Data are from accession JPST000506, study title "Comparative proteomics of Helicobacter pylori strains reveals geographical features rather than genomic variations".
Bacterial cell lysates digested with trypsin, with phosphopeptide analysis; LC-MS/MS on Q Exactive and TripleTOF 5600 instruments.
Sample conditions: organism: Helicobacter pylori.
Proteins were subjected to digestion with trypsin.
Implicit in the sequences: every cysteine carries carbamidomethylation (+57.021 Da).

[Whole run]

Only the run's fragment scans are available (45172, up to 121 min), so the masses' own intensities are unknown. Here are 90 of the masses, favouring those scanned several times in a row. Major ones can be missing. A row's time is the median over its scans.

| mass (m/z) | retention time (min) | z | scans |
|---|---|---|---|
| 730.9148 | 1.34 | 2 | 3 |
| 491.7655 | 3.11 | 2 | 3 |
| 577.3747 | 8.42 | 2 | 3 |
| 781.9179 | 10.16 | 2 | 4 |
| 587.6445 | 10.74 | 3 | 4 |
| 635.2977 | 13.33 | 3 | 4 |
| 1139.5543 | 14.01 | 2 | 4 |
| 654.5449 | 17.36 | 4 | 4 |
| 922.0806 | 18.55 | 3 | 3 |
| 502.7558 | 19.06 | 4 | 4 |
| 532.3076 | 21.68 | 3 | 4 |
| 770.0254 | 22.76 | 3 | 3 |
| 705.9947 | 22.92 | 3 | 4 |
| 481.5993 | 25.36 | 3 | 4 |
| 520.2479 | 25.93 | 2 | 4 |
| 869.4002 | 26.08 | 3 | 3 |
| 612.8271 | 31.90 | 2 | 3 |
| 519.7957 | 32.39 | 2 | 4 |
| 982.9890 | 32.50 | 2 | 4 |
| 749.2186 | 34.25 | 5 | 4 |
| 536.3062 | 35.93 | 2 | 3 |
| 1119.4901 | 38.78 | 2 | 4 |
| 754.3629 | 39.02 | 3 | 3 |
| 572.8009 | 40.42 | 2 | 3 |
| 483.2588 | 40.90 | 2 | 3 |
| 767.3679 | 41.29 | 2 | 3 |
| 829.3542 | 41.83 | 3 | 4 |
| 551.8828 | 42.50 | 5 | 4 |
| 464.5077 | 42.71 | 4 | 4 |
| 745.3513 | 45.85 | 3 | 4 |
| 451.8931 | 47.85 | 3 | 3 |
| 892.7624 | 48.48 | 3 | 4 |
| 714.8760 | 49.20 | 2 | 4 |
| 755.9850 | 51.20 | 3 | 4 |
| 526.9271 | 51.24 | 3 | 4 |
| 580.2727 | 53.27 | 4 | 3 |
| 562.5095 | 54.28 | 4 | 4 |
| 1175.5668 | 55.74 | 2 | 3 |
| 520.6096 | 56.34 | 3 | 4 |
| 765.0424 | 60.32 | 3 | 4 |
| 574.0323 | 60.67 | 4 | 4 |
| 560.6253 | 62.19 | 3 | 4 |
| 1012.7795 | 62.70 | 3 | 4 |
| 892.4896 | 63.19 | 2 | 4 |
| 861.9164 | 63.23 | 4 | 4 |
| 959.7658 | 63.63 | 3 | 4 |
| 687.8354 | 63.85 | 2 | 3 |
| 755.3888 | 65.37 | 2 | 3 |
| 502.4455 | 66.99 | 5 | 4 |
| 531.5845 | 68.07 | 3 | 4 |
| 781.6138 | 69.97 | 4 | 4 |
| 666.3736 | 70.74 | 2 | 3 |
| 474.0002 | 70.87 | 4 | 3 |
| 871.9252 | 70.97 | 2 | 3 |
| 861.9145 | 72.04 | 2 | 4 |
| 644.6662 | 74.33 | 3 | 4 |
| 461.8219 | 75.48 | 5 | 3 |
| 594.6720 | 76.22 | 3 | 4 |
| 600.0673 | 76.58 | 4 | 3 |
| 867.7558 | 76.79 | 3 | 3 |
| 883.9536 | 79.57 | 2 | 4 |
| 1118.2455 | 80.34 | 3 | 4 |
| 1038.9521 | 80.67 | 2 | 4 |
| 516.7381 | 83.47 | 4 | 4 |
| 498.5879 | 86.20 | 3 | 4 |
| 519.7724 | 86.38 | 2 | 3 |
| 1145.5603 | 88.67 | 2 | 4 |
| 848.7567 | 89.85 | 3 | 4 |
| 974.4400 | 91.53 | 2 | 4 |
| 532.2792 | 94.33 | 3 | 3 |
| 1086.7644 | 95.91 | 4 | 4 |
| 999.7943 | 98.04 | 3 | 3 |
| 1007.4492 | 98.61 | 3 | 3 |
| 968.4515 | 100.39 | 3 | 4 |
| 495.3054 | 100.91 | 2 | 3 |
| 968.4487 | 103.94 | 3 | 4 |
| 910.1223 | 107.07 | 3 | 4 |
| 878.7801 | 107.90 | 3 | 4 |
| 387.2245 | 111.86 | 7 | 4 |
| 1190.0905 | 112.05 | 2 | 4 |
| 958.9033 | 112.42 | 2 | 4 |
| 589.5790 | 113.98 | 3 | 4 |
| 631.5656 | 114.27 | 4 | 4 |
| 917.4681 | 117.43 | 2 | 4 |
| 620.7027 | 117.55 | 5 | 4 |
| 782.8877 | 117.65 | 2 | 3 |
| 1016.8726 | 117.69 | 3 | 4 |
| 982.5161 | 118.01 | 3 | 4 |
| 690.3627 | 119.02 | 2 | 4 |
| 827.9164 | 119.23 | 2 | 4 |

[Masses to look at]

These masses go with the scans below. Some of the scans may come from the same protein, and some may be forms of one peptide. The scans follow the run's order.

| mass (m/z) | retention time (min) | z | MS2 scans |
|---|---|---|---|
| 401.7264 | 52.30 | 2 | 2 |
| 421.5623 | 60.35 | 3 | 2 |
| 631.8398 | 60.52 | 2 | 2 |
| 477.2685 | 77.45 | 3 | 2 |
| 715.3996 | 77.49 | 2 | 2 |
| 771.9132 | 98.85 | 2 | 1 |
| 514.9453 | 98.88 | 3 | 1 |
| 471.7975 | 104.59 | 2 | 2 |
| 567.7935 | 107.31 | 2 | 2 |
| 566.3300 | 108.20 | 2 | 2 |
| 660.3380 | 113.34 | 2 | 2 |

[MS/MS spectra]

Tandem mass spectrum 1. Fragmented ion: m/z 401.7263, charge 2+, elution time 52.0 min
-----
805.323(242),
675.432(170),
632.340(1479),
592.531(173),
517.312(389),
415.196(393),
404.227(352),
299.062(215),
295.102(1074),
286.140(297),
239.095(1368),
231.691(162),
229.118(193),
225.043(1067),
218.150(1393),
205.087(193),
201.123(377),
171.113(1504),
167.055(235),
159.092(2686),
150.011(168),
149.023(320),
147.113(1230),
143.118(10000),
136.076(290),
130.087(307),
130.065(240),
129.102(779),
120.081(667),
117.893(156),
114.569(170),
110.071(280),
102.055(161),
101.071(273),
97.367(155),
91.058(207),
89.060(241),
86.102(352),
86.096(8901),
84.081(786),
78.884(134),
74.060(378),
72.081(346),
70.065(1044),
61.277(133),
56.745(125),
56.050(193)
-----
Candidates, best first:
#1 GLDLWAK (99%)
From: Orotidine 5'-phosphate decarboxylase (pyrF, P56155)
Annotated peaks: 84.081 -> K-NH3 immonium, 86.096 -> L/I immonium, 129.102 -> y1-H2O, 130.087 -> y1-NH3, 143.118 -> a2, 147.113 -> y1, 159.092 -> W immonium, 171.113 -> b2, 201.123 -> y2-NH3, 218.150 -> y2, 229.118 -> LD internal, 286.140 -> b3, 404.227 -> y3, 415.196 -> DLW internal, 517.312 -> y4, 632.340 -> y5

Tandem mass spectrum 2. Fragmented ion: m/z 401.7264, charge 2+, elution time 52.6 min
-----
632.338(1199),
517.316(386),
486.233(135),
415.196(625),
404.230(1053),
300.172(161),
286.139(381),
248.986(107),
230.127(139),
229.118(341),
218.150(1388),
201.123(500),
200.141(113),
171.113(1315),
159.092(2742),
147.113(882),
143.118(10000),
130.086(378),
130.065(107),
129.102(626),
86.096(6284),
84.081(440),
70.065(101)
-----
Same precursor as scan 1. The peaks in common include scan 1's b2, b3, y1, y2, y3, y4 and y5.
Candidates, best first:
#1 GLDLWAK (99%)
From: Orotidine 5'-phosphate decarboxylase (pyrF, P56155)
Annotated peaks: 84.081 -> K-NH3 immonium, 86.096 -> L/I immonium, 129.102 -> y1-H2O, 130.086 -> y1-NH3, 143.118 -> a2, 147.113 -> y1, 159.092 -> W immonium, 171.113 -> b2, 200.141 -> y2-H2O, 201.123 -> y2-NH3, 218.150 -> y2, 229.118 -> LD internal, 286.139 -> b3, 300.172 -> LW internal, 404.230 -> y3, 415.196 -> DLW internal, 486.233 -> DLWA internal, 517.316 -> y4, 632.338 -> y5

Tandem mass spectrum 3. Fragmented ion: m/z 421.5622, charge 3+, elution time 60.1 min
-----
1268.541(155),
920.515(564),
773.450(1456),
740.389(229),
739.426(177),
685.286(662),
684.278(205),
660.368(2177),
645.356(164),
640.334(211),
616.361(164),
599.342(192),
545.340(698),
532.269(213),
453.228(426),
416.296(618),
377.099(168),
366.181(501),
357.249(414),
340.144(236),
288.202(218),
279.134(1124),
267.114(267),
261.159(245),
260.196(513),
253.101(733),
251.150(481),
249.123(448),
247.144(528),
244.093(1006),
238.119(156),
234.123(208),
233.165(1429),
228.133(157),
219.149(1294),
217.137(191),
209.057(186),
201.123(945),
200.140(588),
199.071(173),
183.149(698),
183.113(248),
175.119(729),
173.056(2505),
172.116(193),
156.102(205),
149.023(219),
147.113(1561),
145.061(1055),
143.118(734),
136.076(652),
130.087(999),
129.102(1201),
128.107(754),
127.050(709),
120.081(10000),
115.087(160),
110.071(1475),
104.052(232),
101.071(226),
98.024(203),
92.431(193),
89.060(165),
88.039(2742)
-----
Candidates, best first:
#1 DGAVFLDEIRK (99%)
From: Orotidine 5'-phosphate decarboxylase (pyrF, P56155)
Annotated peaks: 88.039 -> a1, 120.081 -> F immonium, 129.102 -> y1-H2O, 130.087 -> y1-NH3, 145.061 -> a2, 147.113 -> y1, 173.056 -> b2, 200.140 -> y3-NH3++, 219.149 -> VF-CO internal, 228.133 -> GAV internal, 233.165 -> FL-CO internal, 244.093 -> b3, 247.144 -> VF internal, 261.159 -> FL internal, 416.296 -> y3, 545.340 -> y4, 660.368 -> y5, 773.450 -> y6, 920.515 -> y7

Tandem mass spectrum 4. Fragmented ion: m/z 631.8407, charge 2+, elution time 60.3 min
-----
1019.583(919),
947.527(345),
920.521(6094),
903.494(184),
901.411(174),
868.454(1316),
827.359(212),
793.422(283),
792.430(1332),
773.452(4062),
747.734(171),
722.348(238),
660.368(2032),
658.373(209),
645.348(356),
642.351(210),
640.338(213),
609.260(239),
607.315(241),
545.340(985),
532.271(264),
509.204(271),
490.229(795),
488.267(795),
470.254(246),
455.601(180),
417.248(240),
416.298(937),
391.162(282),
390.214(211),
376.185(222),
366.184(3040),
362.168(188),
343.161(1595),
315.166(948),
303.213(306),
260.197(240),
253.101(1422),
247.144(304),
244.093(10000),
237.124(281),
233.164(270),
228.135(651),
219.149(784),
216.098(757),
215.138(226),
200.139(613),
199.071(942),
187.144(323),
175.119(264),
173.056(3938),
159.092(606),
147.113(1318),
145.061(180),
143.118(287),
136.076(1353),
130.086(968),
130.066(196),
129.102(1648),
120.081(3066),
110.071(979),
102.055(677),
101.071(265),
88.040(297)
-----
Same neutral mass as scan 3, in a different charge state and at about the same time. Shared peaks include scan 3's b2, b3, y1, y3, y4, y5, y6 and y7.
Candidates, best first:
#1 DGAVFLDEIRK (99%)
From: Orotidine 5'-phosphate decarboxylase (pyrF, P56155)
Annotated peaks: 88.040 -> a1, 102.055 -> E immonium, 120.081 -> F immonium, 129.102 -> y1-H2O, 130.086 -> y1-NH3, 145.061 -> a2, 147.113 -> y1, 173.056 -> b2, 216.098 -> a3, 219.149 -> VF-CO internal, 228.135 -> GAV internal, 244.093 -> b3, 247.144 -> VF internal, 303.213 -> y2, 315.166 -> a4, 343.161 -> b4, 376.185 -> FLD internal, 416.298 -> y3, 490.229 -> b5, 545.340 -> y4, 642.351 -> y5-H2O, 660.368 -> y5, 773.452 -> y6, 903.494 -> y7-NH3, 920.521 -> y7, 1019.583 -> y8

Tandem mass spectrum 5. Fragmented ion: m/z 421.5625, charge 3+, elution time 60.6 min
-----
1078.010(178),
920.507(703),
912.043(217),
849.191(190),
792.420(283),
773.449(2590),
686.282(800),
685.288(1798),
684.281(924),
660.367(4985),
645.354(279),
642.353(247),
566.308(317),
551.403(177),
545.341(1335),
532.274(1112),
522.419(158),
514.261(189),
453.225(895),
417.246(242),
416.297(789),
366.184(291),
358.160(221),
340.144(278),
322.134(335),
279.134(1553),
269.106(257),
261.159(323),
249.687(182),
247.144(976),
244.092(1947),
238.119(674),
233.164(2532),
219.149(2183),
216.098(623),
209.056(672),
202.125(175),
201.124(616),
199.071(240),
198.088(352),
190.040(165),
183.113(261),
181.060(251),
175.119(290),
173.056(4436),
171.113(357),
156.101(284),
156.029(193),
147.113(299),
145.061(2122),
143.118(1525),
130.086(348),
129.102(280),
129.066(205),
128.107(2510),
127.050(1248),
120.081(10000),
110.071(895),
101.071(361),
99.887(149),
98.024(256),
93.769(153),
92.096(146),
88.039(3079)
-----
The same precursor as scan 3. Shared peaks include scan 3's b2, b3, y1, y3, y4, y5 and y6.
Candidates, best first:
#1 DGAVFLDEIRK (99%)
From: Orotidine 5'-phosphate decarboxylase (pyrF, P56155)
Annotated peaks: 88.039 -> a1, 101.071 -> GA-CO internal, 120.081 -> F immonium, 129.066 -> GA internal, 129.102 -> y1-H2O, 130.086 -> y1-NH3, 143.118 -> AV-CO internal, 145.061 -> a2, 147.113 -> y1, 171.113 -> AV internal, 173.056 -> b2, 216.098 -> a3, 219.149 -> VF-CO internal, 233.164 -> FL-CO internal, 244.092 -> b3, 247.144 -> VF internal, 261.159 -> FL internal, 358.160 -> LDE internal, 416.297 -> y3, 514.261 -> DEIR internal, 545.341 -> y4, 642.353 -> y5-H2O, 660.367 -> y5, 773.449 -> y6

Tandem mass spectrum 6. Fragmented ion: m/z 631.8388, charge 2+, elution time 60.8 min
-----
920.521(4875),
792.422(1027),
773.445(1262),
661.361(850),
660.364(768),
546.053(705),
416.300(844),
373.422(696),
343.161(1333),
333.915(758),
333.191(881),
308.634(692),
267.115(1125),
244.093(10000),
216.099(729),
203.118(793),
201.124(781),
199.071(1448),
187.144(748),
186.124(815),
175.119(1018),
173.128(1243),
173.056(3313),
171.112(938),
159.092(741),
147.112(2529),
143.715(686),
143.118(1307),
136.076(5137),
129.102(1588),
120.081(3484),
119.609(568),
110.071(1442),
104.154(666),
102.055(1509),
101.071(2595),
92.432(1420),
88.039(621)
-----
Same neutral mass as scan 3, at another charge. Recurring here: scan 3's b2, b3, y1, y3, y5, y6 and y7.
Candidates, best first:
#1 DGAVFLDEIRK (99%)
From: Orotidine 5'-phosphate decarboxylase (pyrF, P56155)
Annotated peaks: 88.039 -> a1, 102.055 -> E immonium, 120.081 -> F immonium, 129.102 -> y1-H2O, 143.118 -> AV-CO internal, 147.112 -> y1, 171.112 -> AV internal, 173.056 -> b2, 216.099 -> a3, 244.093 -> b3, 343.161 -> b4, 416.300 -> y3, 660.364 -> y5, 773.445 -> y6, 920.521 -> y7

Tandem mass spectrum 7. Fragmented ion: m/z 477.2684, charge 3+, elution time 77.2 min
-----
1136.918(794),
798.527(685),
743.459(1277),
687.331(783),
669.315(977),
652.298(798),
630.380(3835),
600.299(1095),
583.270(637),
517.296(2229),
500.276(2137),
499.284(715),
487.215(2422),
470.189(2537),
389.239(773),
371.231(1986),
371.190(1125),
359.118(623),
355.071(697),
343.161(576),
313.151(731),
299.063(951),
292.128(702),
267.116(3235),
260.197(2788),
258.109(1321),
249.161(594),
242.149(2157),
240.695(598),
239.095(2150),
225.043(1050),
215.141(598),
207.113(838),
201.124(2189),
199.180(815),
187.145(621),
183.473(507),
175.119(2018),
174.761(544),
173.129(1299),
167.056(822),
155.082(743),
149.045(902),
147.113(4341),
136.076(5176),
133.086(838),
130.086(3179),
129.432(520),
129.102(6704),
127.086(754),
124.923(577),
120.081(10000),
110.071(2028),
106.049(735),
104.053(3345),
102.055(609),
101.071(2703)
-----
Candidates, best first:
#1 KEDNLSLLQELK (99%)
From: Orotidine 5'-phosphate decarboxylase (pyrF, P56155)
Annotated peaks: 101.071 -> Q immonium, 102.055 -> E immonium, 129.102 -> y1-H2O, 130.086 -> y1-NH3, 147.113 -> y1, 260.197 -> y2, 343.161 -> DNL internal, 359.118 -> EDN internal, 371.190 -> LQE internal, 371.231 -> y3-H2O, 389.239 -> y3, 470.189 -> b4-NH3, 487.215 -> b4, 499.284 -> y4-H2O, 500.276 -> y4-NH3, 517.296 -> y4, 583.270 -> b5-NH3, 600.299 -> b5, 630.380 -> y5, 669.315 -> b6-H2O, 687.331 -> b6

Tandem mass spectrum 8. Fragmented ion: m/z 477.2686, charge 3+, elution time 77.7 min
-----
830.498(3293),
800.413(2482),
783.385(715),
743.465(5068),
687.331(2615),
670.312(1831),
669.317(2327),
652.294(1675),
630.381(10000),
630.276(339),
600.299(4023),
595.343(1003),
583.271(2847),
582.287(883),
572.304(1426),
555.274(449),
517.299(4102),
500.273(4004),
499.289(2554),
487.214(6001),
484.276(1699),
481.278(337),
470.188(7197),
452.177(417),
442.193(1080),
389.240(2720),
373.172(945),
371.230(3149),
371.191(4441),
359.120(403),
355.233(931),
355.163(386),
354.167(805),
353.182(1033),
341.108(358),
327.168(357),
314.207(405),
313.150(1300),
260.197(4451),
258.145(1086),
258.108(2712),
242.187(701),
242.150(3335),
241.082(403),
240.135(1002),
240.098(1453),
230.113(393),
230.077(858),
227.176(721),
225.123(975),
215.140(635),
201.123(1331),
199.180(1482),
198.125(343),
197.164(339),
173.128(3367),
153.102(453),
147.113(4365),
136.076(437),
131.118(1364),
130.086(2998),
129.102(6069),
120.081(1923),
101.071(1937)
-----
Same precursor as scan 7. Recurring here: scan 7's b4, b5, b6, y1, y2, y3, y4 and y5.
Candidates, best first:
#1 KEDNLSLLQELK (99%)
From: Orotidine 5'-phosphate decarboxylase (pyrF, P56155)
Annotated peaks: 101.071 -> Q immonium, 129.102 -> y1-H2O, 130.086 -> y1-NH3, 147.113 -> y1, 173.128 -> LS-CO internal, 199.180 -> LL-CO internal, 201.123 -> LS internal, 227.176 -> LL internal, 230.077 -> DN internal, 230.113 -> QE-CO internal, 240.098 -> QE-H2O internal, 240.135 -> b2-H2O, 242.150 -> LQ internal, 242.187 -> y2-H2O, 258.108 -> QE internal, 258.145 -> b2, 260.197 -> y2, 314.207 -> LSL internal, 341.108 -> EDN-H2O internal, 353.182 -> LQE-H2O internal, 355.163 -> b3-H2O, 355.233 -> LLQ internal, 359.120 -> EDN internal, 371.191 -> LQE internal, 371.230 -> y3-H2O, 373.172 -> b3, 389.240 -> y3, 470.188 -> b4-NH3, 484.276 -> LLQE internal, 487.214 -> b4, 499.289 -> y4-H2O, 500.273 -> y4-NH3, 517.299 -> y4, 572.304 -> a5, 582.287 -> b5-H2O, 583.271 -> b5-NH3, 600.299 -> b5, 630.381 -> y5, 669.317 -> b6-H2O, 687.331 -> b6, 743.465 -> y6, 783.385 -> b7-NH3, 800.413 -> b7, 830.498 -> y7

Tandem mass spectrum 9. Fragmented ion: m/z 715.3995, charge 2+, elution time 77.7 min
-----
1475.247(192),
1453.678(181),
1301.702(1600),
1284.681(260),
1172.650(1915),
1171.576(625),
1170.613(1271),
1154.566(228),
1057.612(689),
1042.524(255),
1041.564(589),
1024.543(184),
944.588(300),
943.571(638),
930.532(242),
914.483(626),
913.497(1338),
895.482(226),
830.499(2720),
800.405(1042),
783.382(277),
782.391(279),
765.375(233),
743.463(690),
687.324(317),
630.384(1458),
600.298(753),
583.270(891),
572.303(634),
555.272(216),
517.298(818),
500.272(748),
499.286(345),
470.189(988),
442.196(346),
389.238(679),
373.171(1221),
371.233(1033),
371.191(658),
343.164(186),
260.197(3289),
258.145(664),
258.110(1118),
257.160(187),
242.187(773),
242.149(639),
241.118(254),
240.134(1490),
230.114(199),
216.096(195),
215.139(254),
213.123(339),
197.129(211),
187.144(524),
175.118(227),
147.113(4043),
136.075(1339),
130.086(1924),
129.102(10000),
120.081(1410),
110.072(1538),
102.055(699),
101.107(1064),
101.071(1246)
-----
Same neutral mass as scan 8, in a different charge state and at about the same time. The peaks in common include that scan's b7, y1, y2, y3, y4, y5, y6 and y7.
Candidates, best first:
#1 KEDNLSLLQELK (99%)
From: Orotidine 5'-phosphate decarboxylase (pyrF, P56155)
Annotated peaks: 101.071 -> Q immonium, 101.107 -> a1, 102.055 -> E immonium, 129.102 -> y1-H2O, 130.086 -> y1-NH3, 147.113 -> y1, 230.114 -> QE-CO internal, 240.134 -> b2-H2O, 241.118 -> b2-NH3, 242.149 -> LQ internal, 242.187 -> y2-H2O, 258.110 -> QE internal, 258.145 -> b2, 260.197 -> y2, 343.164 -> DNL internal, 371.191 -> LQE internal, 371.233 -> y3-H2O, 373.171 -> b3, 389.238 -> y3, 470.189 -> b4-NH3, 499.286 -> y4-H2O, 500.272 -> y4-NH3, 517.298 -> y4, 572.303 -> a5, 583.270 -> b5-NH3, 600.298 -> b5, 630.384 -> y5, 687.324 -> b6, 743.463 -> y6, 782.391 -> b7-H2O, 783.382 -> b7-NH3, 800.405 -> b7, 830.499 -> y7, 895.482 -> b8-H2O, 913.497 -> b8, 943.571 -> y8, 1024.543 -> b9-NH3, 1041.564 -> b9, 1057.612 -> y9, 1170.613 -> b10, 1172.650 -> y10, 1284.681 -> y11-NH3, 1301.702 -> y11

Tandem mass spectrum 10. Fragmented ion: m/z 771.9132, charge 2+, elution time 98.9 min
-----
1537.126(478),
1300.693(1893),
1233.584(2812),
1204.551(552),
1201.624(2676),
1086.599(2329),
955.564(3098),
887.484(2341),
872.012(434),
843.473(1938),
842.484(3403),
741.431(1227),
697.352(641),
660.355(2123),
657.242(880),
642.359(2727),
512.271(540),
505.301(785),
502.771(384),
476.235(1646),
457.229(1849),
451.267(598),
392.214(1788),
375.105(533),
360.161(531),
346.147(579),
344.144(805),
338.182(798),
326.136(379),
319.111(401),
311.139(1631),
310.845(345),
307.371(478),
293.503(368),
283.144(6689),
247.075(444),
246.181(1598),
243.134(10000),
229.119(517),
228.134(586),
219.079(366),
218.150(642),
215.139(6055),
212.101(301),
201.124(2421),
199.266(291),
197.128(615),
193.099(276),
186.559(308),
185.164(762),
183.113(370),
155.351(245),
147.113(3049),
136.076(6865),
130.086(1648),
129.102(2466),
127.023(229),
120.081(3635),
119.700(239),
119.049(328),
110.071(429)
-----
Candidates, best first:
#1 LEVDMLTVHLSSAK (99%)
From: a variant or close relative of Orotidine 5'-phosphate decarboxylase (pyrF, P56155)
Annotated peaks: 110.071 -> H immonium, 129.102 -> y1-H2O, 130.086 -> y1-NH3, 147.113 -> y1, 201.124 -> y2-NH3, 215.139 -> a2, 218.150 -> y2, 219.079 -> DM-CO internal, 229.119 -> EV internal, 243.134 -> b2, 247.075 -> DM internal, 326.136 -> EVD-H2O internal, 338.182 -> TVH internal, 344.144 -> EVD internal, 360.161 -> DML internal, 392.214 -> y4, 451.267 -> LTVH internal, 457.229 -> b4, 505.301 -> y5, 642.359 -> y6, 741.431 -> y7, 955.564 -> y9, 1086.599 -> y10, 1201.624 -> y11, 1300.693 -> y12

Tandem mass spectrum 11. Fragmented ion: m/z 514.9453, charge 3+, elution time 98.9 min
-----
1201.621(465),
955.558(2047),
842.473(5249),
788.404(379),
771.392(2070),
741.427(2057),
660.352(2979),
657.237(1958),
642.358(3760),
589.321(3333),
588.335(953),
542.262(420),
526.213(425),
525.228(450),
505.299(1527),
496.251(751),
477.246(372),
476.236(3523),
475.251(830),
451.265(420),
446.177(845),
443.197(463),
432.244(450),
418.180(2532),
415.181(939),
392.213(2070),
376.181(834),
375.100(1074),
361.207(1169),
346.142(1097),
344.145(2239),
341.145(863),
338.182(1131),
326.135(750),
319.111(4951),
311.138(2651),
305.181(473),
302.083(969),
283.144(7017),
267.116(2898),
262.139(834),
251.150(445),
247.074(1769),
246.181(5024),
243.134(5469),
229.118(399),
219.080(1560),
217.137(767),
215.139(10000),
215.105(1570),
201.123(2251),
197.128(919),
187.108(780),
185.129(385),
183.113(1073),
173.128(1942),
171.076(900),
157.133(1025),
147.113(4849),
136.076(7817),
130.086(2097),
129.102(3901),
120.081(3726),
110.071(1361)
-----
The same neutral mass as scan 10, in a different charge state and at about the same time. Recurring here: scan 10's b2, y1, y4, y5, y6, y7, y9 and y11.
Candidates, best first:
#1 LEVDMLTVHLSSAK (98%)
From: a variant or close relative of Orotidine 5'-phosphate decarboxylase (pyrF, P56155)
Annotated peaks: 110.071 -> H immonium, 129.102 -> y1-H2O, 130.086 -> y1-NH3, 147.113 -> y1, 201.123 -> y2-NH3, 215.139 -> a2, 243.134 -> b2, 305.181 -> y3, 326.135 -> EVD-H2O internal, 338.182 -> TVH internal, 344.145 -> EVD internal, 346.142 -> VDM internal, 392.213 -> y4, 451.265 -> LTVH internal, 505.299 -> y5, 642.358 -> y6, 741.427 -> y7, 842.473 -> y8, 955.558 -> y9, 1201.621 -> y11

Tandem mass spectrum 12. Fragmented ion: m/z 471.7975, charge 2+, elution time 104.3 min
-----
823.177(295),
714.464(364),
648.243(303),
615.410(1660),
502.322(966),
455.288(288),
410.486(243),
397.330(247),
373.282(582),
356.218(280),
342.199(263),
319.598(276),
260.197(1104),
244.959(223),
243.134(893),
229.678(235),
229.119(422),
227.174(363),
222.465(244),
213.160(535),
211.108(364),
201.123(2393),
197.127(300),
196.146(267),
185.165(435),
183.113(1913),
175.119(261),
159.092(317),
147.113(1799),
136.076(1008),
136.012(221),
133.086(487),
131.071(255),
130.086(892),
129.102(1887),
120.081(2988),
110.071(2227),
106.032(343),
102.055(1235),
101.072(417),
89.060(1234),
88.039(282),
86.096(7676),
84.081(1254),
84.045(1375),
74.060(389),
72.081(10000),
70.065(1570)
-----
Candidates, best first:
#1 EVVLELLK (99%)
From: Orotidine 5'-phosphate decarboxylase (pyrF, P56155)
Annotated peaks: 72.081 -> V immonium, 84.045 -> E-H2O immonium, 84.081 -> K-NH3 immonium, 86.096 -> L/I immonium, 102.055 -> a1, 129.102 -> y1-H2O, 130.086 -> y1-NH3, 147.113 -> y1, 185.165 -> VL-CO internal, 201.123 -> a2, 211.108 -> b2-H2O, 213.160 -> VL internal, 227.174 -> LL internal, 229.119 -> b2, 243.134 -> LE internal, 260.197 -> y2, 356.218 -> LEL internal, 373.282 -> y3, 455.288 -> VLEL internal, 502.322 -> y4, 615.410 -> y5

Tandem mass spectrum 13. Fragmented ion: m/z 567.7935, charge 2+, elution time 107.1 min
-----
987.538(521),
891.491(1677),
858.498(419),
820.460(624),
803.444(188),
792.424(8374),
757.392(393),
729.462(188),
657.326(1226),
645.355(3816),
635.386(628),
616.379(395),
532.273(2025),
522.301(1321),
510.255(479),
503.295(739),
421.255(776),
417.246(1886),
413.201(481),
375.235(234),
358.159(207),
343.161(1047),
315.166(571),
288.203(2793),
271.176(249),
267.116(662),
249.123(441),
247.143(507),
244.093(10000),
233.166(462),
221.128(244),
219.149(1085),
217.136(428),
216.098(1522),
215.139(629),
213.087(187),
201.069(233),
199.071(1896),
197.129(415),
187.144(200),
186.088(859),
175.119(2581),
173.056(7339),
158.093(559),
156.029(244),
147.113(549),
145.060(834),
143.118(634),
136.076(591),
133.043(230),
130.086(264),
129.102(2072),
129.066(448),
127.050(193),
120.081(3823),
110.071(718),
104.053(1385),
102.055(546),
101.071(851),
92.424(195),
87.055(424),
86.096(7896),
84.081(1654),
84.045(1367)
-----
Against scan 6, this peptide measures about 128.09 Da lighter. Shared peaks include scan 6's b2, b3 and b4. Moved by the same mass: scan 6's y3 to 288.203 (y2 here), y5 to 532.273 (y4 here), y6 to 645.355 (y5 here), y7 to 792.424 (y6 here).
Candidates, best first:
#1 DGAVFLDEIR (99%)
From: Orotidine 5'-phosphate decarboxylase (pyrF, P56155)
Annotated peaks: 84.045 -> E-H2O immonium, 86.096 -> L/I immonium, 101.071 -> GA-CO internal, 102.055 -> E immonium, 120.081 -> F immonium, 129.066 -> GA internal, 145.060 -> a2, 158.093 -> y1-NH3, 173.056 -> b2, 175.119 -> y1, 216.098 -> a3, 219.149 -> VF-CO internal, 244.093 -> b3, 247.143 -> VF internal, 271.176 -> y2-NH3, 288.203 -> y2, 315.166 -> a4, 343.161 -> b4, 358.159 -> LDE internal, 417.246 -> y3, 532.273 -> y4, 645.355 -> y5, 792.424 -> y6, 891.491 -> y7

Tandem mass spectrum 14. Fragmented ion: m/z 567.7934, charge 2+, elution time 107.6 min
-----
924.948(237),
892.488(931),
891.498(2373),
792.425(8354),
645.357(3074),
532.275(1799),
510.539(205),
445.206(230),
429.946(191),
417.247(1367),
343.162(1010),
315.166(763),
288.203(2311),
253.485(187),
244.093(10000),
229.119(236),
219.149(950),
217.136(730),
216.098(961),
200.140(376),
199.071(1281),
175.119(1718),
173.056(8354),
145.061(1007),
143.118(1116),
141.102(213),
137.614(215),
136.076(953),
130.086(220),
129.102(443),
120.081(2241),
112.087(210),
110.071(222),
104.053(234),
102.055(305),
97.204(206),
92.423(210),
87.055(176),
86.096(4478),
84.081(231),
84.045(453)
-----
Same precursor as scan 13. Shared peaks include that scan's b4, y1, y2, y3, y4, y5, y6 and y7.
Candidates, best first:
#1 DGAVFLDEIR (99%)
From: Orotidine 5'-phosphate decarboxylase (pyrF, P56155)
Annotated peaks: 84.045 -> E-H2O immonium, 86.096 -> L/I immonium, 102.055 -> E immonium, 112.087 -> R-NH3 immonium, 120.081 -> F immonium, 145.061 -> a2, 173.056 -> b2, 175.119 -> y1, 216.098 -> a3, 229.119 -> LD internal, 244.093 -> b3, 288.203 -> y2, 315.166 -> a4, 343.162 -> b4, 417.247 -> y3, 532.275 -> y4, 645.357 -> y5, 792.425 -> y6, 891.498 -> y7

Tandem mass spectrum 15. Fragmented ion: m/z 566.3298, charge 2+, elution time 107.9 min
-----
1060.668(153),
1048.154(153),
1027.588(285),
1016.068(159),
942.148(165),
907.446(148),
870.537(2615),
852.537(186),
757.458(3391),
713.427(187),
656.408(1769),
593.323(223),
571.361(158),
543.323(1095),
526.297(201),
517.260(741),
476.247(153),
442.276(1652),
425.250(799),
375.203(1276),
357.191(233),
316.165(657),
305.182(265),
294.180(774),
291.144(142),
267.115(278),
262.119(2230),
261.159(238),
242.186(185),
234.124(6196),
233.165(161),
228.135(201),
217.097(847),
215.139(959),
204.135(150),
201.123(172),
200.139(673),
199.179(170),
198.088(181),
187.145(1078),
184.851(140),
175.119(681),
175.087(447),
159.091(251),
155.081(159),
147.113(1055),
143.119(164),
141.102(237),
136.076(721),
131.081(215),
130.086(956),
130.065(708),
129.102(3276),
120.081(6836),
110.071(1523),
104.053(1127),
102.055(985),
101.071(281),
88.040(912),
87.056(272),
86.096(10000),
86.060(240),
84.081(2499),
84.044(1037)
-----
Candidates, best first:
#1 NFLTLTPGIR (99%)
From: a variant or close relative of Orotidine 5'-phosphate decarboxylase (pyrF, P56155)
Annotated peaks: 86.096 -> L/I immonium, 87.056 -> a1, 120.081 -> F immonium, 155.081 -> PG internal, 175.119 -> y1, 187.145 -> LT-CO internal, 215.139 -> LT internal, 233.165 -> FL-CO internal, 234.124 -> a2, 261.159 -> FL internal, 262.119 -> b2, 357.191 -> b3-H2O, 375.203 -> b3, 425.250 -> y4-NH3, 442.276 -> y4, 476.247 -> b4, 526.297 -> y5-NH3, 543.323 -> y5, 656.408 -> y6, 757.458 -> y7, 852.537 -> y8-H2O, 870.537 -> y8

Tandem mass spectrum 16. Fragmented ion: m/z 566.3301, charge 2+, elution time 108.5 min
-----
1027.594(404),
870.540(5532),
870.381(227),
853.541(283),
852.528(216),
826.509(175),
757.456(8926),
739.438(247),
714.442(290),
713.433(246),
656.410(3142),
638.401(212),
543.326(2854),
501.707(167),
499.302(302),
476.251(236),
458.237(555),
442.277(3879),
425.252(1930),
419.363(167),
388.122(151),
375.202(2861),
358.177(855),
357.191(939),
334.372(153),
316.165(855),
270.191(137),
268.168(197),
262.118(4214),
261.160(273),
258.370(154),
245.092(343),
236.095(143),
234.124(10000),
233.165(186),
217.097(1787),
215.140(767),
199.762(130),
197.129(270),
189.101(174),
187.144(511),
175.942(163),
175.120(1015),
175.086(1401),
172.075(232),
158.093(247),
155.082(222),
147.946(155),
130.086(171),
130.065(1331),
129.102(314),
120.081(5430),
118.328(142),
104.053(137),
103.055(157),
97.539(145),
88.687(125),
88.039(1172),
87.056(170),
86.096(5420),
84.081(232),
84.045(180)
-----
The same precursor as scan 15. Recurring here: that scan's b3, b4, y1, y4, y5, y6, y7 and y8.
Candidates, best first:
#1 NFLTLTPGIR (99%)
From: a variant or close relative of Orotidine 5'-phosphate decarboxylase (pyrF, P56155)
Annotated peaks: 86.096 -> L/I immonium, 87.056 -> a1, 120.081 -> F immonium, 155.082 -> PG internal, 158.093 -> y1-NH3, 175.120 -> y1, 187.144 -> LT-CO internal, 197.129 -> LT-H2O internal, 215.140 -> LT internal, 233.165 -> FL-CO internal, 234.124 -> a2, 245.092 -> b2-NH3, 261.160 -> FL internal, 262.118 -> b2, 268.168 -> PGI internal, 270.191 -> y2-H2O, 357.191 -> b3-H2O, 358.177 -> b3-NH3, 375.202 -> b3, 425.252 -> y4-NH3, 442.277 -> y4, 458.237 -> b4-H2O, 476.251 -> b4, 543.326 -> y5, 638.401 -> y6-H2O, 656.410 -> y6, 757.456 -> y7, 852.528 -> y8-H2O, 870.540 -> y8

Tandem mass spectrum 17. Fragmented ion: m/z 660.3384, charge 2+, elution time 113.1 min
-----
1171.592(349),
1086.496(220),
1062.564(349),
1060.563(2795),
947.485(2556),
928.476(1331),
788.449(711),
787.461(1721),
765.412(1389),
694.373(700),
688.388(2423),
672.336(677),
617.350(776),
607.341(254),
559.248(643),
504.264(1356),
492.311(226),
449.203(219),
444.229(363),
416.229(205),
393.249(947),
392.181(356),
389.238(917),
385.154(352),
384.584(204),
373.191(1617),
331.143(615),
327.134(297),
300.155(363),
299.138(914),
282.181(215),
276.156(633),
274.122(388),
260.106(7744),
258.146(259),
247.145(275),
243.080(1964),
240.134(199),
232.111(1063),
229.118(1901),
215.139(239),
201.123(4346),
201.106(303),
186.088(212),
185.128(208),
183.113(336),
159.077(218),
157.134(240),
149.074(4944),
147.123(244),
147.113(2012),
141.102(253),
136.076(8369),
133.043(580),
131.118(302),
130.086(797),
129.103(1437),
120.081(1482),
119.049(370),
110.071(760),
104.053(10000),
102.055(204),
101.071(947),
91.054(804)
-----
Candidates, best first:
#1 MQLCVALDLEK (99%)
From: Orotidine 5'-phosphate decarboxylase (pyrF, P56155)
Annotated peaks: 101.071 -> Q immonium, 102.055 -> E immonium, 104.053 -> M immonium, 129.103 -> y1-H2O, 130.086 -> y1-NH3, 133.043 -> C(cam) immonium, 147.113 -> y1, 157.134 -> AL-CO internal, 185.128 -> AL internal, 232.111 -> a2, 243.080 -> b2-NH3, 258.146 -> y2-H2O, 260.106 -> b2, 274.122 -> LC internal, 276.156 -> y2, 300.155 -> ALD internal, 331.143 -> CVA internal, 373.191 -> b3, 389.238 -> y3, 444.229 -> LCVA internal, 504.264 -> y4, 617.350 -> y5, 688.388 -> y6, 787.461 -> y7, 947.485 -> y8, 1060.563 -> y9, 1171.592 -> y10-NH3
Probable co-eluting peptide: DLYYASDVFVK (2+), giving 229.118 -> b2, 392.181 -> b3, 393.249 -> y3, 607.341 -> y5, 694.373 -> y6, 765.412 -> y7, 928.476 -> y8

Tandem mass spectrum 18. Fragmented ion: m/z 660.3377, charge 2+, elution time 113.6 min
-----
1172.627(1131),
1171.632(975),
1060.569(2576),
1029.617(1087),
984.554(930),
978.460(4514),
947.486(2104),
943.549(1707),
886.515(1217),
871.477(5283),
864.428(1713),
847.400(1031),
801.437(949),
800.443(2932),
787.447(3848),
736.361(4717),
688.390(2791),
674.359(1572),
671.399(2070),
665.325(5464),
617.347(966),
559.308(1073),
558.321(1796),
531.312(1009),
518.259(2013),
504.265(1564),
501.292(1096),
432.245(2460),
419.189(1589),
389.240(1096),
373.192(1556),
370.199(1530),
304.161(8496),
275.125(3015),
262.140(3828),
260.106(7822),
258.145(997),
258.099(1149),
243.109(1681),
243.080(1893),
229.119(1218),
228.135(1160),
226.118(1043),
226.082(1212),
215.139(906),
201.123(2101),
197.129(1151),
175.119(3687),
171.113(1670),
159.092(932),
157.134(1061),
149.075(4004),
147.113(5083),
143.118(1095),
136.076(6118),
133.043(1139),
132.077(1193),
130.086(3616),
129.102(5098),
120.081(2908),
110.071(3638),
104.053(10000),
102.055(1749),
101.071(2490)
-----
The same precursor as scan 17. Recurring here: scan 17's y1, y3, y4, y5, y6, y7, y8 and y9.
Candidates, best first:
#1 MQLCVALDLEK (99%)
From: Orotidine 5'-phosphate decarboxylase (pyrF, P56155)
Annotated peaks: 101.071 -> Q immonium, 102.055 -> E immonium, 104.053 -> M immonium, 129.102 -> y1-H2O, 130.086 -> y1-NH3, 133.043 -> C(cam) immonium, 147.113 -> y1, 243.080 -> b2-NH3, 258.145 -> y2-H2O, 260.106 -> b2, 373.192 -> b3, 389.240 -> y3, 504.265 -> y4, 617.347 -> y5, 688.390 -> y6, 787.447 -> y7, 947.486 -> y8, 1060.569 -> y9

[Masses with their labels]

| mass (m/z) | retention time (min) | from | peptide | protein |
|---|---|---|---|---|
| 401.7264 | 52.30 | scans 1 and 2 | GLDLWAK | pyrF |
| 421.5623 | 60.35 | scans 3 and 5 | DGAVFLDEIRK | pyrF |
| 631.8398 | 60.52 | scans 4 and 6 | DGAVFLDEIRK | pyrF |
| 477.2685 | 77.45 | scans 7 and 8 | KEDNLSLLQELK | pyrF |
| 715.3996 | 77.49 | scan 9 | KEDNLSLLQELK | pyrF |
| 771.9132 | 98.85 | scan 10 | LEVDMLTVHLSSAK | a variant or close relative of pyrF |
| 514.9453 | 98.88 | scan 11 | LEVDMLTVHLSSAK | a variant or close relative of pyrF |
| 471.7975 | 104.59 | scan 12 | EVVLELLK | pyrF |
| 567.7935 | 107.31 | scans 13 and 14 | DGAVFLDEIR | pyrF |
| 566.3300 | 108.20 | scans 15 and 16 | NFLTLTPGIR | a variant or close relative of pyrF |
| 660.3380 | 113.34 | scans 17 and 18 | MQLCVALDLEK | pyrF |

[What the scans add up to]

- Scans 1, 2, 3, 4, 5, 6, 7, 8, 9, 10, 11, 12, 13, 14, 15, 16, 17 and 18: 8 peptides of Orotidine 5'-phosphate decarboxylase (pyrF, P56155) or of its close relatives.